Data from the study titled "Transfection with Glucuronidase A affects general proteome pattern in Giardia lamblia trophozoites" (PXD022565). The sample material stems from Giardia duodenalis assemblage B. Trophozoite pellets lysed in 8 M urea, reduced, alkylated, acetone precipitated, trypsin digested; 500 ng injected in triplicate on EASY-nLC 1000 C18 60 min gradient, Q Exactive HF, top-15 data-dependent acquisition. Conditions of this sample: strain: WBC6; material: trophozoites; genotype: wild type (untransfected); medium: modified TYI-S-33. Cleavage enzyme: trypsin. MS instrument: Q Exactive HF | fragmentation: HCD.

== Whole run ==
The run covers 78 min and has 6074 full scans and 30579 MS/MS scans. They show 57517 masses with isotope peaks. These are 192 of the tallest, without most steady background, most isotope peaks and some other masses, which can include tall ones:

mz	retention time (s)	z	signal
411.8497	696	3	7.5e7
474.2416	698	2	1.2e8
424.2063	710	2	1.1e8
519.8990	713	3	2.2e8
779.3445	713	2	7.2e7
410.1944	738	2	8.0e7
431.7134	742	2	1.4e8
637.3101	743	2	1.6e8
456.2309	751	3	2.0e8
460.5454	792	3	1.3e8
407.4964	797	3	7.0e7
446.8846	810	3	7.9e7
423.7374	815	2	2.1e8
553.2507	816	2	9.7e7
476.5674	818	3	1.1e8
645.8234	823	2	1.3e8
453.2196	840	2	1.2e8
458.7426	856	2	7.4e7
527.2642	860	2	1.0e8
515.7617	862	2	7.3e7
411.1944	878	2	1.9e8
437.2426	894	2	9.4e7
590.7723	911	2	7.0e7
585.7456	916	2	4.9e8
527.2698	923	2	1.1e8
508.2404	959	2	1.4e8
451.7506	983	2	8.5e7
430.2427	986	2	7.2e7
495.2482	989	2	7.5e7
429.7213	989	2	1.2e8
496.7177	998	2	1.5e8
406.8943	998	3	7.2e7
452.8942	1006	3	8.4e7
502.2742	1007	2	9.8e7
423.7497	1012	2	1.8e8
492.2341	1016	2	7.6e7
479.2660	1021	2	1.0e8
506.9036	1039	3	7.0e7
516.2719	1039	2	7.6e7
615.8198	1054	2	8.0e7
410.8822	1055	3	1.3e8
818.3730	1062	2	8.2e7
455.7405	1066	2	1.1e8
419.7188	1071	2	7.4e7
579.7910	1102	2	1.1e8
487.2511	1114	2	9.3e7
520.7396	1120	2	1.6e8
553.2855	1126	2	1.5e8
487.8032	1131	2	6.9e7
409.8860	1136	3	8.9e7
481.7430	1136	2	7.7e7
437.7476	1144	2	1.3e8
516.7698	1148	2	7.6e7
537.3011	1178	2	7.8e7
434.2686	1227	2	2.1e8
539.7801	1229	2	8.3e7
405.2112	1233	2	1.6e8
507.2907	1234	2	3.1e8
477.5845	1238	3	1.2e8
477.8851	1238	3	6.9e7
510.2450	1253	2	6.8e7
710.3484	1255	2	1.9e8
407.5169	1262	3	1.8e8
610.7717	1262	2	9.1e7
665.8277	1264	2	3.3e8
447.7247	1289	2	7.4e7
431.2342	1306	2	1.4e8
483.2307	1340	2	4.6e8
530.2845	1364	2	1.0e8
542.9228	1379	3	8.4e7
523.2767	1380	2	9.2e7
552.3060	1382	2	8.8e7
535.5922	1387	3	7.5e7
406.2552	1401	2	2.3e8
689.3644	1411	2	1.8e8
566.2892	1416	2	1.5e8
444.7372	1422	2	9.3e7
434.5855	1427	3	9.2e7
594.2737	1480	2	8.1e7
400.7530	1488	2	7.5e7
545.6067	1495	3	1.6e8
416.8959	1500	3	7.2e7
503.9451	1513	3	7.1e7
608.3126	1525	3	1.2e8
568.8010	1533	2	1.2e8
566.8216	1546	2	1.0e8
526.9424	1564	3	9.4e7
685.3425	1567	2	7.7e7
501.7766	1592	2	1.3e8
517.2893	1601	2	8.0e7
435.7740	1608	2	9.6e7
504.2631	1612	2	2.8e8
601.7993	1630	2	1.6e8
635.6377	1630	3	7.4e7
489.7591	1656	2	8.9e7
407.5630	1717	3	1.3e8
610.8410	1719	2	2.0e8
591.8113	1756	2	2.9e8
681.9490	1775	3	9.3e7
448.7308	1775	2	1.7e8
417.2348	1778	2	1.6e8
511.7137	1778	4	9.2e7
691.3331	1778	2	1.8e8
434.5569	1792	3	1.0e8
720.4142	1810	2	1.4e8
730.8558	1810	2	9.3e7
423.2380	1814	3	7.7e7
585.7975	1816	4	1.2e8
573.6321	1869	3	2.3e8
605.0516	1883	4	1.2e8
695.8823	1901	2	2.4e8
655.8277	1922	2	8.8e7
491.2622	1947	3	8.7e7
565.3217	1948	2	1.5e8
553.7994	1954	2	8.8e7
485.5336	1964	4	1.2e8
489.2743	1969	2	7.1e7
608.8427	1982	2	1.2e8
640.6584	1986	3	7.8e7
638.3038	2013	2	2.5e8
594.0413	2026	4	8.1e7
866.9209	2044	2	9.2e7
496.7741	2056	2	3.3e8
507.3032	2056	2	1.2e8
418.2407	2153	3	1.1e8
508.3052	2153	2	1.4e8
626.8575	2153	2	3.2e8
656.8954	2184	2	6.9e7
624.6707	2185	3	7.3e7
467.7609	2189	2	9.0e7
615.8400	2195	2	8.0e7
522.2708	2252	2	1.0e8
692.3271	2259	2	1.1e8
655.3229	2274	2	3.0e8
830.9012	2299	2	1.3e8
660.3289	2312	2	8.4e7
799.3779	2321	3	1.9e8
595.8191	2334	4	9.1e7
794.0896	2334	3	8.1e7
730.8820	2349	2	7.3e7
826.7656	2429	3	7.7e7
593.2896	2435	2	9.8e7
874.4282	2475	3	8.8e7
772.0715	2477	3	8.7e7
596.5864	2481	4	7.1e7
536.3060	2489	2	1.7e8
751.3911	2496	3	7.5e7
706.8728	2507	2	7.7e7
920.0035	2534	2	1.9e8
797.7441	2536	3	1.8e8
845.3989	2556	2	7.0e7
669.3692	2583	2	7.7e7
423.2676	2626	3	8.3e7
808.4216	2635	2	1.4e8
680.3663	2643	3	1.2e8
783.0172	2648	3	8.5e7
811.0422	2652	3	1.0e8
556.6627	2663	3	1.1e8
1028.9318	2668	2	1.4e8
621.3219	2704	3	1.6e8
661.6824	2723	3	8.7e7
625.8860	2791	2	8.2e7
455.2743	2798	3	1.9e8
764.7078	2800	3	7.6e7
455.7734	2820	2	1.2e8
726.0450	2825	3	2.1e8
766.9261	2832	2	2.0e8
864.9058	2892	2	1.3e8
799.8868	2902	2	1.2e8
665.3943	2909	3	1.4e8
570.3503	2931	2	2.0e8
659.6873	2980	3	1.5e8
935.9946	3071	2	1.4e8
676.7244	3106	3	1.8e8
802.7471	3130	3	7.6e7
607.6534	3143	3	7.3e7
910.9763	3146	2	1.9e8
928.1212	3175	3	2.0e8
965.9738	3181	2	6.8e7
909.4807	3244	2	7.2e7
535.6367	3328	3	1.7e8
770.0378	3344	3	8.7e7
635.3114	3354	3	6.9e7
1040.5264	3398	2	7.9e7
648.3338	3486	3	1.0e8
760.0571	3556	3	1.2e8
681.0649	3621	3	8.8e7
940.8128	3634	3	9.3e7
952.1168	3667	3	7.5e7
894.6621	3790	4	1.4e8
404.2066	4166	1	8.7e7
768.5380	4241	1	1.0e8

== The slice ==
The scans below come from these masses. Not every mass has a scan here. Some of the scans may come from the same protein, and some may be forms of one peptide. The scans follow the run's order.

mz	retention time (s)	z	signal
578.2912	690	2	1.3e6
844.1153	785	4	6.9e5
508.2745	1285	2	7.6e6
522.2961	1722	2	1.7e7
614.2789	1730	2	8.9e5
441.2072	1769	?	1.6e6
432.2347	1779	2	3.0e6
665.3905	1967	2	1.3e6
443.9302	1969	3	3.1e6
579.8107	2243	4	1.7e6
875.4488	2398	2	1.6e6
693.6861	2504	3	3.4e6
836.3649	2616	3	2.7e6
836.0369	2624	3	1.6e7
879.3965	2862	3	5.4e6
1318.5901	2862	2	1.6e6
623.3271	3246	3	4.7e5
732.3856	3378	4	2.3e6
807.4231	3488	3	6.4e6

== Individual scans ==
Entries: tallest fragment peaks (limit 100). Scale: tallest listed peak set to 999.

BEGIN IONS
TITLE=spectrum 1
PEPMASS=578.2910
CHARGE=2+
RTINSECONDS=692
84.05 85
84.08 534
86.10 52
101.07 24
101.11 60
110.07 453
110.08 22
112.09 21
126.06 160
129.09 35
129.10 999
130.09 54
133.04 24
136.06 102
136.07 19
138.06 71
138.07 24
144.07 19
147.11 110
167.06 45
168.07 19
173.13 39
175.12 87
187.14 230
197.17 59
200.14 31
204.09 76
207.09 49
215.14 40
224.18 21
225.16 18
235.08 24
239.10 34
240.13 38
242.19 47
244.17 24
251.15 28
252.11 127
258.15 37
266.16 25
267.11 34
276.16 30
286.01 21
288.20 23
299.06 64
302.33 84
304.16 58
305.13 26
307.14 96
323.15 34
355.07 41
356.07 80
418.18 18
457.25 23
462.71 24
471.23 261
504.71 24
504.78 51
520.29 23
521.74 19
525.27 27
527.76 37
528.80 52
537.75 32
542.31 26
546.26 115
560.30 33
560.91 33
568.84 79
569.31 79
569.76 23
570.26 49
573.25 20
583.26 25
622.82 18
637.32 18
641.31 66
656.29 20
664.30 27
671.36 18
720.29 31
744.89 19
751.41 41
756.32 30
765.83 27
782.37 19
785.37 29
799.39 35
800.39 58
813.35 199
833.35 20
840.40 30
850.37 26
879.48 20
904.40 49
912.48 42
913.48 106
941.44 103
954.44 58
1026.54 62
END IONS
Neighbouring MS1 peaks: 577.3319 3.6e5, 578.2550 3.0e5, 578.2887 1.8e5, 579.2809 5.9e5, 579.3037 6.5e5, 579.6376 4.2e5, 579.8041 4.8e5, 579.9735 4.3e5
Possible identities: {"TLKGDAHEER": "99%"}
Fragment matches:
immonium E-H2O 84.05
immonium K-NH3 84.08
immonium L/I 86.10
immonium K 101.11
immonium H 110.07
immonium R-NH3 112.09
y1 175.12
a2 187.14
b2 215.14
b5 2+ 258.15
y2 304.16
y8-NH3 2+ 462.71
y8 2+ 471.23
y9 2+ 527.76
y4 570.26
y5 641.31
y6 756.32
y7 813.35
y8 941.44
Apparently also in the isolation window: HNALM[+15.9949]HEC[+57.0215]K/2 at m/z 578.25, with y1 147.11, b2 252.11, y2 307.14, b3 323.15, y4 573.25, b5 583.26, y7 904.40

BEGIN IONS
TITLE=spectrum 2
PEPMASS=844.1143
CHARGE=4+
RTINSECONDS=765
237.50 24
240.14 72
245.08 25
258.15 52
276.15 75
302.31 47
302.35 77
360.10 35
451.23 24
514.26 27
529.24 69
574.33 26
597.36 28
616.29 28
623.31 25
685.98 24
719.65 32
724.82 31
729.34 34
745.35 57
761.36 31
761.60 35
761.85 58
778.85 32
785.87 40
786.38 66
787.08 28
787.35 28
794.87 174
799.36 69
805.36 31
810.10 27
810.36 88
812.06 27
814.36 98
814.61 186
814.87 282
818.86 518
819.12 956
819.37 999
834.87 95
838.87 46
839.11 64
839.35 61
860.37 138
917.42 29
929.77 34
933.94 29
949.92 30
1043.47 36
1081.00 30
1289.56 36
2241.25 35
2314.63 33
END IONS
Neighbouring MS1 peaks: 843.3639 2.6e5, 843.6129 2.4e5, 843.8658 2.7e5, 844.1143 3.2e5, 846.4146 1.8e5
Possible identities: unassigned

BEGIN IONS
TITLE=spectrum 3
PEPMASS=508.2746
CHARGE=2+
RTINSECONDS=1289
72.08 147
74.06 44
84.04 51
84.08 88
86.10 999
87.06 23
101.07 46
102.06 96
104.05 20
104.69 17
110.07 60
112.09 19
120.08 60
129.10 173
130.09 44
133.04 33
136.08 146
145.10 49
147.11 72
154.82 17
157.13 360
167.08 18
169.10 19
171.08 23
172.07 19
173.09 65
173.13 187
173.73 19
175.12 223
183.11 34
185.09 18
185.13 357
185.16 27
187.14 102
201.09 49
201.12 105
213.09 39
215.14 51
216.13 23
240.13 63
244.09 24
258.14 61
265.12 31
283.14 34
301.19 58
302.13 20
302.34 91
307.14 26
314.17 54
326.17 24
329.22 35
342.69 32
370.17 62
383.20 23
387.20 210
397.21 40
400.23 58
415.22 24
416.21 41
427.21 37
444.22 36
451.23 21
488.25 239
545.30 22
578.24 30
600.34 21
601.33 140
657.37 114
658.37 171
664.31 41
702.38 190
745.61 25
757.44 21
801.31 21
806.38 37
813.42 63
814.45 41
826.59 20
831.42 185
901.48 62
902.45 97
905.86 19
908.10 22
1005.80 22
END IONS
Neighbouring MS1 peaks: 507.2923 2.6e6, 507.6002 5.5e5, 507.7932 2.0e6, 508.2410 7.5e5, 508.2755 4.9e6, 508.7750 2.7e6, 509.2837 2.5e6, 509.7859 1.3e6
Possible identities: {"LAETLTPDR": "99%"}
Fragment matches:
immonium T 74.06
immonium E-H2O 84.04
immonium L/I 86.10
immonium E 102.06
immonium R-NH3 112.09
a2 157.13
int. AE-CO 173.09
y1 175.12
int. PD-CO 185.09
b2 185.13
int. TL-CO 187.14
int. AE 201.09
int. PD 213.09
int. TL 215.14
int. AET 302.13
b3 314.17
y6-H2O 2+ 342.69
y3-NH3 370.17
y3 387.20
b4-H2O 397.21
b4 415.22
y7 2+ 416.21
int. LTPD 427.21
y4 488.25
y5 601.33
y6 702.38
y7-H2O 813.42
y7 831.42
y8 902.45

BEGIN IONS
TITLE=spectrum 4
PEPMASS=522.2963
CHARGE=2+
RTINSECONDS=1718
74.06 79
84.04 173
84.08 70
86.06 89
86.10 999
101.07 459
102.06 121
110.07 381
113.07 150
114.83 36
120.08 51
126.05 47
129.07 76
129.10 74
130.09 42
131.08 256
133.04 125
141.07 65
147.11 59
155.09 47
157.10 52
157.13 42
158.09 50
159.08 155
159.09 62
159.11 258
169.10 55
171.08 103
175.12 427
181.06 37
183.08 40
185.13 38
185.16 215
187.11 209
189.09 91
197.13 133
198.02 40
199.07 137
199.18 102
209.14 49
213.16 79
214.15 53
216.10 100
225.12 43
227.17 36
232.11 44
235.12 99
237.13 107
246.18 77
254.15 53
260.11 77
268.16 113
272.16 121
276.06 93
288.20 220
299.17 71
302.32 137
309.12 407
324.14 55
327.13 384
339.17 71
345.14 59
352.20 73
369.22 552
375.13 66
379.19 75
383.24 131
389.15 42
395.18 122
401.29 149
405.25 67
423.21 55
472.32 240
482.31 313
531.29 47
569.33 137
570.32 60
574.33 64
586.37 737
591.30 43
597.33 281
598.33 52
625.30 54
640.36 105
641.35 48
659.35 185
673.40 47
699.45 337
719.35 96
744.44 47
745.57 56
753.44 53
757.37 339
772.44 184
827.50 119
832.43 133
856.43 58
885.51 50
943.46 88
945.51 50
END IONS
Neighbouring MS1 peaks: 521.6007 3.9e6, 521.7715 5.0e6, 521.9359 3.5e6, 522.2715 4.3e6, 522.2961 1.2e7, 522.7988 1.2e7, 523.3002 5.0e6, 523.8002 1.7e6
Possible identities: {"ESQINAIIR": "99%"}
Fragment matches:
immonium E-H2O 84.04
immonium L/I 86.10
immonium Q 101.07
a1 102.06
y1-NH3 158.09
y1 175.12
a2 189.09
b2-H2O 199.07
y2 288.20
int. INA 299.17
b3-H2O 327.13
b3 345.14
y3 401.29
y4 472.32
y5 586.37
b6-H2O 625.30
y6 699.45
Apparently also in the isolation window: VSVC[+57.0215]DIPPR/2 at m/z 521.77, with b2 187.11, y3 369.22, y4 482.31, y5 597.33, y6 757.37, y7 856.43

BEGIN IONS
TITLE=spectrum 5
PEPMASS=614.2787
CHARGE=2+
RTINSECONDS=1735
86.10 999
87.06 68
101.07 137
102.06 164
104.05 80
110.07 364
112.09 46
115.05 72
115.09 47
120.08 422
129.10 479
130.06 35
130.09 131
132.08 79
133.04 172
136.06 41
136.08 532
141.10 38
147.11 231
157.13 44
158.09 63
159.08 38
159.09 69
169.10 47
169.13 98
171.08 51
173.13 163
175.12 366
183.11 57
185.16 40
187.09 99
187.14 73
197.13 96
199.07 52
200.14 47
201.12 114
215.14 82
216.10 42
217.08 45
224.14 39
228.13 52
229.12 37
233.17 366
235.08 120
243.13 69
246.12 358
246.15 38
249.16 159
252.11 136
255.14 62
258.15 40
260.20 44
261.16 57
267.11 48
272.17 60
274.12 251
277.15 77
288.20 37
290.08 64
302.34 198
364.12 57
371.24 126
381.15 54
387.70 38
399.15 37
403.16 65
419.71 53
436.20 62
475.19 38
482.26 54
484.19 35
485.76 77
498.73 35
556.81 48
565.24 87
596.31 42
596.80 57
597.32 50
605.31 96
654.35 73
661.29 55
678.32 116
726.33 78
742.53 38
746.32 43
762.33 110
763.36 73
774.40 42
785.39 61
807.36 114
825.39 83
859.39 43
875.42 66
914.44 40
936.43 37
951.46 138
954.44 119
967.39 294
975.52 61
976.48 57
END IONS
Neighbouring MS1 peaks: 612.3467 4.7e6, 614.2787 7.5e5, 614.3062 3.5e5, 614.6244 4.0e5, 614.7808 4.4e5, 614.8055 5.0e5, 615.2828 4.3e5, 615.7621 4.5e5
Possible identities: {"SWEVDETAYK": "70%", "something unlisted": "30%"}
Fragment matches:
immonium E 102.06
y1-H2O 129.10
y1-NH3 130.09
immonium Y 136.08
y1 147.11
immonium W 159.09
a2 246.12
b2 274.12
b3 403.16
y4 482.26
y6 726.33
y7 825.39
y8-H2O 936.43
y8 954.44

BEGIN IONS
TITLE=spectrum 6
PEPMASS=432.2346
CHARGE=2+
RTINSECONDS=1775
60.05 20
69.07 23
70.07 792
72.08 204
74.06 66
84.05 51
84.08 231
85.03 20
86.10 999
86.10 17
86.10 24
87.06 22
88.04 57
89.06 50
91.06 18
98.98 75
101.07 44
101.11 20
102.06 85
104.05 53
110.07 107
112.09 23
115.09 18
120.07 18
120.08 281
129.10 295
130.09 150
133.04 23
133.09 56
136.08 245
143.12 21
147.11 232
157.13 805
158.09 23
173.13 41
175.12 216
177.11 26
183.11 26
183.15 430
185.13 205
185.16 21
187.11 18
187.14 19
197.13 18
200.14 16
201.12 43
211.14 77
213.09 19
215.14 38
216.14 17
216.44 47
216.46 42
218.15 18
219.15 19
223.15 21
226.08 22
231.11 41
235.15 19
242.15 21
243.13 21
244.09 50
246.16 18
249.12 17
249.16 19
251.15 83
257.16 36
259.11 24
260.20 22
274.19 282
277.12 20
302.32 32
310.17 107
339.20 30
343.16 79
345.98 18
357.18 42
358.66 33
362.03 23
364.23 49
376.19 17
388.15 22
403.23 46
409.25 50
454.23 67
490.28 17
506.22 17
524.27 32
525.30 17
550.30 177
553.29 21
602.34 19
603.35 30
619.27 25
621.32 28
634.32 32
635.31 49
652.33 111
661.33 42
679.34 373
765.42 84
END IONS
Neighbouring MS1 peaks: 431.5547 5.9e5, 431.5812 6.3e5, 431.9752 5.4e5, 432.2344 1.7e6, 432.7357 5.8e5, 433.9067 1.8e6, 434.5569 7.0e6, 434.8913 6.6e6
Possible identities: {"AIEFEVR": "99%"}
Source protein: Transcriptional regulator/ Xre family protein (QR46_4362, A0A132NNL4)
Fragment matches:
immonium V 72.08
immonium E-H2O 84.05
immonium L/I 86.10
immonium E 102.06
immonium R-NH3 112.09
immonium F 120.08
a2 157.13
y1-NH3 158.09
y1 175.12
b2 185.13
int. IE-CO 215.14
int. IE 243.13
int. EF-CO 249.12
y2-NH3 257.16
int. EF-H2O 259.11
y2 274.19
int. EF 277.12
y3 403.23
y4 550.30
y5-H2O 661.33
y5 679.34

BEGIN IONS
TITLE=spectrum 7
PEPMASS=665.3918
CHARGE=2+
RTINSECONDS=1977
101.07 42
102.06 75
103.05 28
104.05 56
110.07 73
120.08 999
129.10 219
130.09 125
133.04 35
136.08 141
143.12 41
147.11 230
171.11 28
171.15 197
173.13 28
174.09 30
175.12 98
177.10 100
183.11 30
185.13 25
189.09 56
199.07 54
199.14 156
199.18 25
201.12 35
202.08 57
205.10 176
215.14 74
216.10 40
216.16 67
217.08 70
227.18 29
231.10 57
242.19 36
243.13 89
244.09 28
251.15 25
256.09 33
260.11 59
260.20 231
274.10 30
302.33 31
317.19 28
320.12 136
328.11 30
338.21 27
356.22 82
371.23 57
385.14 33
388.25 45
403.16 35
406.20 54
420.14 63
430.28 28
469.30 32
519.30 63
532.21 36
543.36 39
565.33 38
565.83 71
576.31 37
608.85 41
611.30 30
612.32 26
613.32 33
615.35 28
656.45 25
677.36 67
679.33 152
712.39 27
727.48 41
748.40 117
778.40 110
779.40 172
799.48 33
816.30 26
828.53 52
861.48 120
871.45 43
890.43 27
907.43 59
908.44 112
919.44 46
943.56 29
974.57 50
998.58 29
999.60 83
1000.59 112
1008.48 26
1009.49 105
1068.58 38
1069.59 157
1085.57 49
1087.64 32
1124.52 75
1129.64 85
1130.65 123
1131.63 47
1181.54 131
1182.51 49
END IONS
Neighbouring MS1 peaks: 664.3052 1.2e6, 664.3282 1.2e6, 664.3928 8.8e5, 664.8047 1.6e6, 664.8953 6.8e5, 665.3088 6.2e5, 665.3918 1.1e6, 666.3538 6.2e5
Possible identities: {"EILLLATGESKR": "90%"}
Fragment matches:
a1 102.06
y1 175.12
a2 215.14
b2 243.13
b3-H2O 338.21
b3 356.22
b4 469.30
y4 519.30
y5 576.31
y6 677.36
y7 748.40
y8 861.48
y9 974.57
y10 1087.64

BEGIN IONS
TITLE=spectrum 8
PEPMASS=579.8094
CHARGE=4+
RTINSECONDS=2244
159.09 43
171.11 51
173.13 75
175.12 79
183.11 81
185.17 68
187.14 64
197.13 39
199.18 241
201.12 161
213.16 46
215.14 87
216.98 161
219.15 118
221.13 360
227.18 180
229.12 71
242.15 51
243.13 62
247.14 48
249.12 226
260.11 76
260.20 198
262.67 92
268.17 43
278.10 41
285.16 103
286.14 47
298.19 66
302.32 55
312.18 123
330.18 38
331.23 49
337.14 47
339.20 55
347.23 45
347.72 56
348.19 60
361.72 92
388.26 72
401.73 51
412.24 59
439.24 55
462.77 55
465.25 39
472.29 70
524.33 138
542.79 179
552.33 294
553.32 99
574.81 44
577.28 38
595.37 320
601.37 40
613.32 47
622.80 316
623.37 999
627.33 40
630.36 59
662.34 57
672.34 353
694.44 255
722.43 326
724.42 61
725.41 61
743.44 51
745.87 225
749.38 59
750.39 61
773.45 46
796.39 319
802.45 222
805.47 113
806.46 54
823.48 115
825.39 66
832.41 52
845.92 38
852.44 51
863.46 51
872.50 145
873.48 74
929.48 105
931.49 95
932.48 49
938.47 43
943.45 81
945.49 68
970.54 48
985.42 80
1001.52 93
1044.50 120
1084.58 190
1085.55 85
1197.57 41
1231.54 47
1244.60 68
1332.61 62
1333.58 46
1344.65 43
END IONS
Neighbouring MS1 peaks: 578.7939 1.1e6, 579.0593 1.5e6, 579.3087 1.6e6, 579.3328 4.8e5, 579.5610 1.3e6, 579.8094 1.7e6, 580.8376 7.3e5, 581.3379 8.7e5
Possible identities: {"AGRPGLAVTFVC[+57.0215]PDRDNVGALK via the M+3 peak": "99%"}
Fragment matches:
int. GL 171.11
int. VT-CO 173.13
int. VT-H2O 183.11
int. VT 201.12
int. FV-CO 219.15
int. TF-CO 221.13
int. GLA 242.15
int. FV 247.14
int. TF 249.12
int. VC[+57.0215] 260.11
y2 260.20
int. PGL 268.17
b3 285.16
b7 2+ 312.18
int. VTF-H2O 330.18
y3 331.23
int. PGLA 339.20
int. VTF 348.19
b8 2+ 361.72
y4 388.26
b9 2+ 412.24
b5 439.24
a6 524.33
y10 2+ 542.79
b6 552.33
precursor-NH3 4+ 574.81
a7 595.37
y6 601.37
y11 2+ 622.80
b7 623.37
y12 2+ 672.34
a8 694.44
b8 722.43
y13 2+ 745.87
y14 2+ 796.39
b9-H2O 805.47
b9-NH3 806.46
b9 823.48
y15 2+ 845.92
y8 872.50
y17-NH3 2+ 929.48
b10 970.54
y10 1084.58
y11 1244.60

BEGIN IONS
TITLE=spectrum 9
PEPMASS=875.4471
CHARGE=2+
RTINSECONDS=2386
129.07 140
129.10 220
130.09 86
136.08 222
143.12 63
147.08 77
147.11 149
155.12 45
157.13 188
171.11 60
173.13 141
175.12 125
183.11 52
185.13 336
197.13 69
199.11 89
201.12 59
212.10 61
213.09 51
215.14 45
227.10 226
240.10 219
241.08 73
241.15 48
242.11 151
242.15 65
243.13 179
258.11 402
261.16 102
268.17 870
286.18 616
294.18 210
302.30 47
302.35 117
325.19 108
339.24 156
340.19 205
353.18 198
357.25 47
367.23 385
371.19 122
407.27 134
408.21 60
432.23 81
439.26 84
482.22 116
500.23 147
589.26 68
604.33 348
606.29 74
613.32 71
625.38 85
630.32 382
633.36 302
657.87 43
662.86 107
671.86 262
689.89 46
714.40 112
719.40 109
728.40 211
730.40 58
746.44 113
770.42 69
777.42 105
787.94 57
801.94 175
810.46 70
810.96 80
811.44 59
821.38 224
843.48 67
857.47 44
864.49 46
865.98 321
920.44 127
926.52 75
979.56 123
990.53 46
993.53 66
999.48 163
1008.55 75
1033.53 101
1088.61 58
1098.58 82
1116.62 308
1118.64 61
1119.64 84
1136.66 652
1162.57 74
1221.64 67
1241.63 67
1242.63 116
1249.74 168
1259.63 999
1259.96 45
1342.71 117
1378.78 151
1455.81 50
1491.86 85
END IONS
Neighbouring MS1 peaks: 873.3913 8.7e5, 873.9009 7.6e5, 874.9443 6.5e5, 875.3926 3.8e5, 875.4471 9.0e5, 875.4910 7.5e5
Possible identities: {"AVQTEDIEFIPVSSSK": "90%"}
Fragment matches:
y1-H2O 129.10
y1-NH3 130.09
a2 143.12
y1 147.11
b2 171.11
y4 408.21
y6 604.33
y8 864.49
y9 993.53
y10-H2O 1088.61
y11 1221.64
b12 1342.71

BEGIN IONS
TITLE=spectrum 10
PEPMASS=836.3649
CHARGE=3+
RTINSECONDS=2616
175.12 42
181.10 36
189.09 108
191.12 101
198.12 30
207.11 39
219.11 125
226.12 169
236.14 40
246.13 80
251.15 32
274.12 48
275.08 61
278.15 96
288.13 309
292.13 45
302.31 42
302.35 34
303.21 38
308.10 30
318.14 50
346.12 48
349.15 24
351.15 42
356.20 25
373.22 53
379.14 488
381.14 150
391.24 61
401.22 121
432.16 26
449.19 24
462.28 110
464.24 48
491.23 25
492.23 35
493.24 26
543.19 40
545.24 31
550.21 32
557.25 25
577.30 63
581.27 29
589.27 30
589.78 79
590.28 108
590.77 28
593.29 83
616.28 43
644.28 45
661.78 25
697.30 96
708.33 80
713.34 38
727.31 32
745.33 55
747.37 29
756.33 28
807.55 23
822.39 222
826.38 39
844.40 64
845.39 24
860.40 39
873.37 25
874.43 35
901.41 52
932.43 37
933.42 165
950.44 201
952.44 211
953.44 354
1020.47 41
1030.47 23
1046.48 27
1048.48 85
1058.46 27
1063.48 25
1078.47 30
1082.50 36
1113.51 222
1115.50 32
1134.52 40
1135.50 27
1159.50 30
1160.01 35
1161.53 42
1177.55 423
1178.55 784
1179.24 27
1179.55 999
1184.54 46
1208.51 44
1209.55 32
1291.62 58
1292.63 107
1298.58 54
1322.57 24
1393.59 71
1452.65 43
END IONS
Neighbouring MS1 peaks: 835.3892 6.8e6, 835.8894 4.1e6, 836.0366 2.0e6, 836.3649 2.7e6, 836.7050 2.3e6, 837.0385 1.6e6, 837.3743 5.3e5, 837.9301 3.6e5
Possible identities: {"TSFGGGHTVGFC[+57.0215]NAYQNMDALMK via the M+1 peak": "90%"}
Fragment matches:
b2 189.09
y2 278.15
int. SFG 292.13
b3-H2O 318.14
int. C[+57.0215]NA 346.12
int. NAY 349.15
y3-H2O 373.22
y3 391.24
int. NMDA 432.16
y4 462.28
y9 2+ 557.25
y5 577.30
a7 616.28
b7 644.28
b13 2+ 661.78
b14 2+ 697.30
y6 708.33
b8-H2O 727.31
b8 745.33
y7 822.39
b9-H2O 826.38
b9 844.40
b10 901.41
y8-H2O 932.43
y8-NH3 933.42
y8 950.44
b11-H2O 1030.47
b11 1048.48
y9 1113.51
y21 2+ 1159.50
y10 1184.54
b12 1208.51
y11 1298.58
b13 1322.57
b14 1393.59

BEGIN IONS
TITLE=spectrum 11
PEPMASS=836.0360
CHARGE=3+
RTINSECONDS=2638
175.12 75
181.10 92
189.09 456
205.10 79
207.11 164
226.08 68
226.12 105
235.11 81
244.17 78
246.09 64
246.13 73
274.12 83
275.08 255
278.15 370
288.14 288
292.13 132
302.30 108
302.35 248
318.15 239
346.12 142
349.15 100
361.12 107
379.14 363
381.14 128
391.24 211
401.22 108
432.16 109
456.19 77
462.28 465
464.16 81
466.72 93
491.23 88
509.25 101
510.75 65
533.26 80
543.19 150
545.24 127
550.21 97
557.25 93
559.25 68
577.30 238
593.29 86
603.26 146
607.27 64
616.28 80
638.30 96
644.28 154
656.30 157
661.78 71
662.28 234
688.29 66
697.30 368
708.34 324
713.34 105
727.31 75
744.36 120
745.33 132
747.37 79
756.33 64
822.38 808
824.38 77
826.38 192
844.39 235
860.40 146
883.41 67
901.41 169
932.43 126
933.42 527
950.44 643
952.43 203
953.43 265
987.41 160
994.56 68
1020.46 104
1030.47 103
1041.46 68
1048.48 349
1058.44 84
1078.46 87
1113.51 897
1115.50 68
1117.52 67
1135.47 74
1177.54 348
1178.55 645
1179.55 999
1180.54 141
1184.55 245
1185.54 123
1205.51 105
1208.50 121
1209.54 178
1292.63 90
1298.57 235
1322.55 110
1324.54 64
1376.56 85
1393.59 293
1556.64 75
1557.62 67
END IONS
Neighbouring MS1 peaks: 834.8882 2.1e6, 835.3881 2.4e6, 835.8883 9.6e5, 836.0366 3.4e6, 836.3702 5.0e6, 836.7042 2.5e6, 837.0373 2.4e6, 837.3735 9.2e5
Possible identities: {"TSFGGGHTVGFC[+57.0215]NAYQNMDALMK": "99%"}
Fragment matches:
b2 189.09
int. FG 205.10
int. SF-CO 207.11
int. SF 235.11
int. NM 246.09
int. C[+57.0215]N 275.08
y2 278.15
int. YQ 292.13
b3-H2O 318.15
int. C[+57.0215]NA 346.12
int. NAY 349.15
int. NMD 361.12
y3 391.24
int. NMDA 432.16
y4 462.28
y8-H2O 2+ 466.72
y9 2+ 557.25
y5 577.30
b7 644.28
b13 2+ 661.78
b14-H2O 2+ 688.29
b14 2+ 697.30
y6 708.34
b8-H2O 727.31
b8 745.33
y7 822.38
b9-H2O 826.38
b9 844.39
b10-H2O 883.41
b10 901.41
y8-H2O 932.43
y8-NH3 933.42
y8 950.44
b11-H2O 1030.47
b11 1048.48
b20 2+ 1058.44
y9 1113.51
y10 1184.55
b12 1208.50
y11 1298.57
b13 1322.55
b14-NH3 1376.56
b14 1393.59
b15 1556.64

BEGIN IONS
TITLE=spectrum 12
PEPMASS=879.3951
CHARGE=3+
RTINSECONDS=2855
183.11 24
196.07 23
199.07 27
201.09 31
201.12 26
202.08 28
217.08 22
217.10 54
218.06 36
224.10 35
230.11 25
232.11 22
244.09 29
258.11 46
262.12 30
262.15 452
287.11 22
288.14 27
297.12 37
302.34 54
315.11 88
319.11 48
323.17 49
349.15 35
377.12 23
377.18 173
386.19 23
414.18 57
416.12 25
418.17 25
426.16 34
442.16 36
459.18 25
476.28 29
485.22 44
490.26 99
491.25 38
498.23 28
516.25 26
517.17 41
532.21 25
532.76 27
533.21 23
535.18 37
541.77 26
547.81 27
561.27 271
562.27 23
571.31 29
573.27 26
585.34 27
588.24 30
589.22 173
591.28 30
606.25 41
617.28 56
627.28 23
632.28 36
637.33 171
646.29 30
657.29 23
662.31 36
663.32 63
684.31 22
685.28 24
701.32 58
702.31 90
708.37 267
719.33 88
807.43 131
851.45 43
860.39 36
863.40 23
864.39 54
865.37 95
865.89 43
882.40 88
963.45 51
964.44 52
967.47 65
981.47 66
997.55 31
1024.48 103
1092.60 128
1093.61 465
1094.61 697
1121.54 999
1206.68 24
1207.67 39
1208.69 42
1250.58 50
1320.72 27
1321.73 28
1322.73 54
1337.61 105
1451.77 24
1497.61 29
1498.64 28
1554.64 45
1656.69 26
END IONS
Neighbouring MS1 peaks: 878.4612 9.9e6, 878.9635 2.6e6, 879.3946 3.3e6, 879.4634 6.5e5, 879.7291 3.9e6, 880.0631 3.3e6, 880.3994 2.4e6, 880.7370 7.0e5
Possible identities: {"QESNFLYVTGC[+57.0215]SEPGC[+57.0215]VAFIDSR": "99%"}
Fragment matches:
int. VT-H2O 183.11
int. VT 201.12
int. SN 202.08
int. GC[+57.0215] 218.06
a2 230.11
b2 258.11
int. NF 262.12
y2 262.15
int. PGC[+57.0215] 315.11
int. TGC[+57.0215] 319.11
int. SNF 349.15
y3 377.18
int. PGC[+57.0215]V 414.18
int. VTGC[+57.0215] 418.17
b4-NH3 442.16
b4 459.18
int. PGC[+57.0215]VA 485.22
y4 490.26
y10 2+ 561.27
b5-H2O 588.24
b5-NH3 589.22
b5 606.25
y11-NH3 2+ 617.28
int. PGC[+57.0215]VAF 632.28
y5 637.33
b6-H2O 701.32
b6-NH3 702.31
y6 708.37
b6 719.33
y7 807.43
b7-H2O 864.39
b7-NH3 865.37
b7 882.40
b8-H2O 963.45
b8-NH3 964.44
y8 967.47
b8 981.47
y9 1024.48
y10 1121.54
y11 1250.58
y12 1337.61
b13-H2O 1497.61

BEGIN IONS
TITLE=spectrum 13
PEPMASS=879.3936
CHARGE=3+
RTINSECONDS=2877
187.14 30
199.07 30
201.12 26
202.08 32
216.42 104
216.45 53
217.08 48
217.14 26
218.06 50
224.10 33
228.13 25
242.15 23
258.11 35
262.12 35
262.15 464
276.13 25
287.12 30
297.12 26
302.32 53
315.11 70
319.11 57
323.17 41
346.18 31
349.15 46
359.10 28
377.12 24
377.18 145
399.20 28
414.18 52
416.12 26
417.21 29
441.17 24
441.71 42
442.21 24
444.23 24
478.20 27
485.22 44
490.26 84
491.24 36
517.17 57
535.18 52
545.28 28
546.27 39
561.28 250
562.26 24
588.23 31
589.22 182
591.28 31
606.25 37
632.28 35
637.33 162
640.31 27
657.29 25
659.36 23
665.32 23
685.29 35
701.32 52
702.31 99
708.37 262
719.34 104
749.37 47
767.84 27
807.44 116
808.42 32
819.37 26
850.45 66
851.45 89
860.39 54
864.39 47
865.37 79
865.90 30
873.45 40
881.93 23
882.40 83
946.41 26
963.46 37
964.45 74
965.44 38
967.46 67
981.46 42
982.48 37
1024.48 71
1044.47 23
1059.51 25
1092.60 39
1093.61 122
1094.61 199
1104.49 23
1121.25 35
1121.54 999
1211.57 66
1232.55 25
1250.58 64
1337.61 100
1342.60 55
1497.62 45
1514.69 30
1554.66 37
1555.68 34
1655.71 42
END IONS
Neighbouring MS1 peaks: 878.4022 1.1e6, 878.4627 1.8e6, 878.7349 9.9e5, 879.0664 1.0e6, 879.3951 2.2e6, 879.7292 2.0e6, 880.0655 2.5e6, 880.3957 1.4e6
The same precursor as scan 12 and at about the same time. Shared peaks include scan 12's y6, y7, y8, y9, y10, y10 2+, y11 and y12.
Possible identities: {"QESNFLYVTGC[+57.0215]SEPGC[+57.0215]VAFIDSR": "99%"}
Fragment matches:
int. ES-H2O 199.07
int. VT 201.12
int. SN 202.08
int. ES 217.08
int. GC[+57.0215] 218.06
b2 258.11
int. NF 262.12
y2 262.15
int. TGC[+57.0215] 319.11
y6-NH3 2+ 346.18
int. SNF 349.15
y3 377.18
int. PGC[+57.0215]V 414.18
b4-H2O 441.17
int. PGC[+57.0215]VA 485.22
y4 490.26
y10 2+ 561.28
b5-H2O 588.23
b5-NH3 589.22
b5 606.25
int. PGC[+57.0215]VAF 632.28
y5 637.33
b6-H2O 701.32
b6-NH3 702.31
y6 708.37
b6 719.34
y7 807.44
y15-H2O 2+ 819.37
b7-H2O 864.39
b7-NH3 865.37
b7 882.40
b8-H2O 963.46
b8-NH3 964.45
y8 967.46
b8 981.46
y9 1024.48
y10 1121.54
y11-H2O 1232.55
y11 1250.58
y12 1337.61
y13 1497.62
y14 1554.66
y15 1655.71

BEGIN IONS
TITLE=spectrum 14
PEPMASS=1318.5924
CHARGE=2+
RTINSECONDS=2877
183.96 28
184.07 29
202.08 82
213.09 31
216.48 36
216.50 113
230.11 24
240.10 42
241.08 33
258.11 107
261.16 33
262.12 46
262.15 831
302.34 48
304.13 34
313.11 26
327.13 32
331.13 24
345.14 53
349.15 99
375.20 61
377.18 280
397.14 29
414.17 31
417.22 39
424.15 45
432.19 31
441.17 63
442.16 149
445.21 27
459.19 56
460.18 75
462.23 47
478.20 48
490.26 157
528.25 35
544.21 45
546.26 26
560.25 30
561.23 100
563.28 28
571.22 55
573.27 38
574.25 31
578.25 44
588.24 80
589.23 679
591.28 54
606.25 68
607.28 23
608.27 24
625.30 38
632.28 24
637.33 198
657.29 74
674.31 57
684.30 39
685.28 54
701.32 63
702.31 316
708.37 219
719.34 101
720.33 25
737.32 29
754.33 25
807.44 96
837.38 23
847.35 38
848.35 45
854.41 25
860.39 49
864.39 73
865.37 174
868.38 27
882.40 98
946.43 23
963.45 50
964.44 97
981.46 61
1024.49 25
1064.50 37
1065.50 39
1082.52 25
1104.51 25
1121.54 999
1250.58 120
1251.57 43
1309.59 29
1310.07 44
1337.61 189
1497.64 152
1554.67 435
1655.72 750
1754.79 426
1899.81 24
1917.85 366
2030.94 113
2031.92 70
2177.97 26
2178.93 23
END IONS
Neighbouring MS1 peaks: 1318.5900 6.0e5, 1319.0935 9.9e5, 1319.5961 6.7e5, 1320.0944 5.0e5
Same neutral mass as scan 12, at another charge and at about the same time. The peaks in common include that scan's y4, y5, y6, y7, y9, y10, y11 and y12.
Possible identities: {"QESNFLYVTGC[+57.0215]SEPGC[+57.0215]VAFIDSR": "99%"}
Fragment matches:
int. SN-H2O 184.07
int. SN 202.08
a2 230.11
b2-H2O 240.10
b2-NH3 241.08
b2 258.11
int. FL 261.16
int. NF 262.12
y2 262.15
b3-H2O 327.13
b3 345.14
int. SNF 349.15
int. NFL 375.20
y3 377.18
b4-H2O 441.17
b4-NH3 442.16
b4 459.19
int. SNFL 462.23
int. ESNF 478.20
y4 490.26
a5 578.25
b5-H2O 588.24
b5-NH3 589.23
b5 606.25
int. PGC[+57.0215]VAF 632.28
y5 637.33
b6-H2O 701.32
b6-NH3 702.31
y6 708.37
b6 719.34
y7 807.44
a7 854.41
b7-H2O 864.39
b7-NH3 865.37
b7 882.40
b8-H2O 963.45
b8-NH3 964.44
b8 981.46
y9 1024.49
b9-H2O 1064.50
b9-NH3 1065.50
b9 1082.52
y10-NH3 1104.51
y10 1121.54
y11 1250.58
precursor-H2O 2+ 1309.59
precursor-NH3 2+ 1310.07
y12 1337.61
y13 1497.64
y14 1554.67
y15 1655.72
y16 1754.79
y17 1917.85
y18 2030.94

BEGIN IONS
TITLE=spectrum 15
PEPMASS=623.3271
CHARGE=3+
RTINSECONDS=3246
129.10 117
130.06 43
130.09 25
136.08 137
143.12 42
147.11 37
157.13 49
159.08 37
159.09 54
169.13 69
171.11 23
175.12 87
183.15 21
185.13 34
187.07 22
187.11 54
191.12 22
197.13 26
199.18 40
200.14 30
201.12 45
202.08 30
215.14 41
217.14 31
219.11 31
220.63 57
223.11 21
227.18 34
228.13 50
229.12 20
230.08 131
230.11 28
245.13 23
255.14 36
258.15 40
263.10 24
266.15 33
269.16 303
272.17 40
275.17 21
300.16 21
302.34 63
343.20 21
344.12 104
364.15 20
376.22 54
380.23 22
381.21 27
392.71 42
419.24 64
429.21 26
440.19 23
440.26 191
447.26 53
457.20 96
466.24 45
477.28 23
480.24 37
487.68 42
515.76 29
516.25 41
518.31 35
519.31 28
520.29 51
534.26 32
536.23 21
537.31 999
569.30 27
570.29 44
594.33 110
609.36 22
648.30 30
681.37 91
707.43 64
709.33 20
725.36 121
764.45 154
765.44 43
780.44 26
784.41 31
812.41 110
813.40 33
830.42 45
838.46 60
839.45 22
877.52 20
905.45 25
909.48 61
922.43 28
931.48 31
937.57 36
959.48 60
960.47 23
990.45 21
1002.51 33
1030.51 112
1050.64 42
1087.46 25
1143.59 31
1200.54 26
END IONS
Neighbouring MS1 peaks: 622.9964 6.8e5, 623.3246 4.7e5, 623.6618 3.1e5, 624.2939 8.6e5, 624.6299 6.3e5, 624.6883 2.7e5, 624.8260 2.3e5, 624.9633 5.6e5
Possible identities: {"LSRPDGWFALMFATQK": "90%"}
Source protein: Protein 21.1 (QR46_2841, A0A132NU16)
Fragment matches:
y1-H2O 129.10
y1-NH3 130.09
y1 147.11
immonium W 159.09
b2 201.12
y2-NH3 258.15
y2 275.17
y3 376.22
y4 447.26
b8 2+ 480.24
b9 2+ 515.76
b5 569.30
y5 594.33
y6 725.36
a7 784.41
b7 812.41
y7 838.46
y8 909.48
a8 931.48
b8 959.48
b9 1030.51
b10 1143.59
Apparently also in the isolation window: DNNLLGTFDLGGIPPAPR/3 at m/z 622.99, with y1 175.12, b2 230.08, y2 272.17, b3 344.12, y4 440.26, b4 457.20, y5 537.31, b5 570.29, y8 764.45, y9 877.52, b9 990.45

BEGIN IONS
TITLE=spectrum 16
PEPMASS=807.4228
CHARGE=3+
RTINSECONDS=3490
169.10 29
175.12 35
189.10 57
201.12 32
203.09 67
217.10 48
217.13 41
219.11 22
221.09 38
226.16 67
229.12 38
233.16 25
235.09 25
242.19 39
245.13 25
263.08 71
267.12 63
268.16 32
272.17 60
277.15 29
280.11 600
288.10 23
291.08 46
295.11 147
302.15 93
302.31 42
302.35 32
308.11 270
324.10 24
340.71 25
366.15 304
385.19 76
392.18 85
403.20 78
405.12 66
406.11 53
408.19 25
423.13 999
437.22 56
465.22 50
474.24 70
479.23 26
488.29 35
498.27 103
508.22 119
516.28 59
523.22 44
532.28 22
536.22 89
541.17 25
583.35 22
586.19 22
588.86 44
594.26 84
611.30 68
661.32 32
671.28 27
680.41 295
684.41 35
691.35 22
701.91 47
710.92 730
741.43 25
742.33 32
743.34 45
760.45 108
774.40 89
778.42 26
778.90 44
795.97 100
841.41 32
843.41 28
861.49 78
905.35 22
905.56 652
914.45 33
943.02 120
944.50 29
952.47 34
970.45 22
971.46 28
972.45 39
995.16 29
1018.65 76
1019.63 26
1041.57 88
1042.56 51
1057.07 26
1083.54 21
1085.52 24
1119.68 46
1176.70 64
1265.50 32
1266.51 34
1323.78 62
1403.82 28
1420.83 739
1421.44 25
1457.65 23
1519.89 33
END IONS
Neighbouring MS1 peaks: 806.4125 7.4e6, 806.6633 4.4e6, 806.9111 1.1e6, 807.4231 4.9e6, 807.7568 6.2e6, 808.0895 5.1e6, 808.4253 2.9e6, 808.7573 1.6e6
Possible identities: {"C[+57.0215]FDIYMAVPFGTLPKPPTLPR": "99%"}
Fragment matches:
y1 175.12
int. DI-CO 201.12
int. MA 203.09
int. PF-CO 217.13
int. PK 226.16
int. DI 229.12
int. PF 245.13
int. YM-CO 267.12
int. AVP 268.16
y2 272.17
int. IY 277.15
a2 280.11
int. YM 295.11
int. MAV 302.15
b2 308.11
y6 2+ 340.71
int. YMA 366.15
int. DIY 392.18
int. PFGT 403.20
b3-H2O 405.12
int. IYM 408.19
b3 423.13
int. YMAV 465.22
int. IYMA 479.23
a4 508.22
int. PFGTL 516.28
int. DIYM 523.22
b4 536.22
y5 583.35
y11 2+ 588.86
y6 680.41
y13-H2O 2+ 701.91
y13 2+ 710.92
y14 2+ 760.45
y15 2+ 795.97
y16 2+ 861.49
y8 905.56
y17 2+ 943.02
y9 1018.65
y19 2+ 1057.07
y10 1119.68
y11 1176.70
y12 1323.78
y13-NH3 1403.82
y13 1420.83
y14 1519.89
Apparently also in the isolation window: LKEELDALREEVQVLNEELEVMHGQNR/4 at m/z 805.91, with b2 242.19, y4 474.24, y5 611.30, y7 841.41, y8 970.45, y9 1083.54

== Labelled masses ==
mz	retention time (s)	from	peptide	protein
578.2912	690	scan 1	TLKGDAHEER	-
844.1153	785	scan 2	unknown	-
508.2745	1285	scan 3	LAETLTPDR	-
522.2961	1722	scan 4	ESQINAIIR	-
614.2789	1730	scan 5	SWEVDETAYK (uncertain)	-
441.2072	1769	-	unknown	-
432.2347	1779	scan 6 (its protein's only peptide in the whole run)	AIEFEVR	Transcriptional regulator/ Xre family protein (A0A132NNL4) (rests on one peptide)
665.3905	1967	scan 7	EILLLATGESKR	-
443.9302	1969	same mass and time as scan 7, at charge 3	EILLLATGESKR	-
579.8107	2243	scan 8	AGRPGLAVTFVC[+57.0215]PDRDNVGALK via the M+3 peak	-
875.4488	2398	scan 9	AVQTEDIEFIPVSSSK	-
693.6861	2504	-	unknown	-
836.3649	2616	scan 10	TSFGGGHTVGFC[+57.0215]NAYQNMDALMK via the M+1 peak	-
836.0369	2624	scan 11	TSFGGGHTVGFC[+57.0215]NAYQNMDALMK	-
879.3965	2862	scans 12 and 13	QESNFLYVTGC[+57.0215]SEPGC[+57.0215]VAFIDSR	-
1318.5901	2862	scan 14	QESNFLYVTGC[+57.0215]SEPGC[+57.0215]VAFIDSR	-
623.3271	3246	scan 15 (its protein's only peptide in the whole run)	LSRPDGWFALMFATQK	Protein 21.1 (A0A132NU16) (rests on one peptide)
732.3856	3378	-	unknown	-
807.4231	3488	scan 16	C[+57.0215]FDIYMAVPFGTLPKPPTLPR	-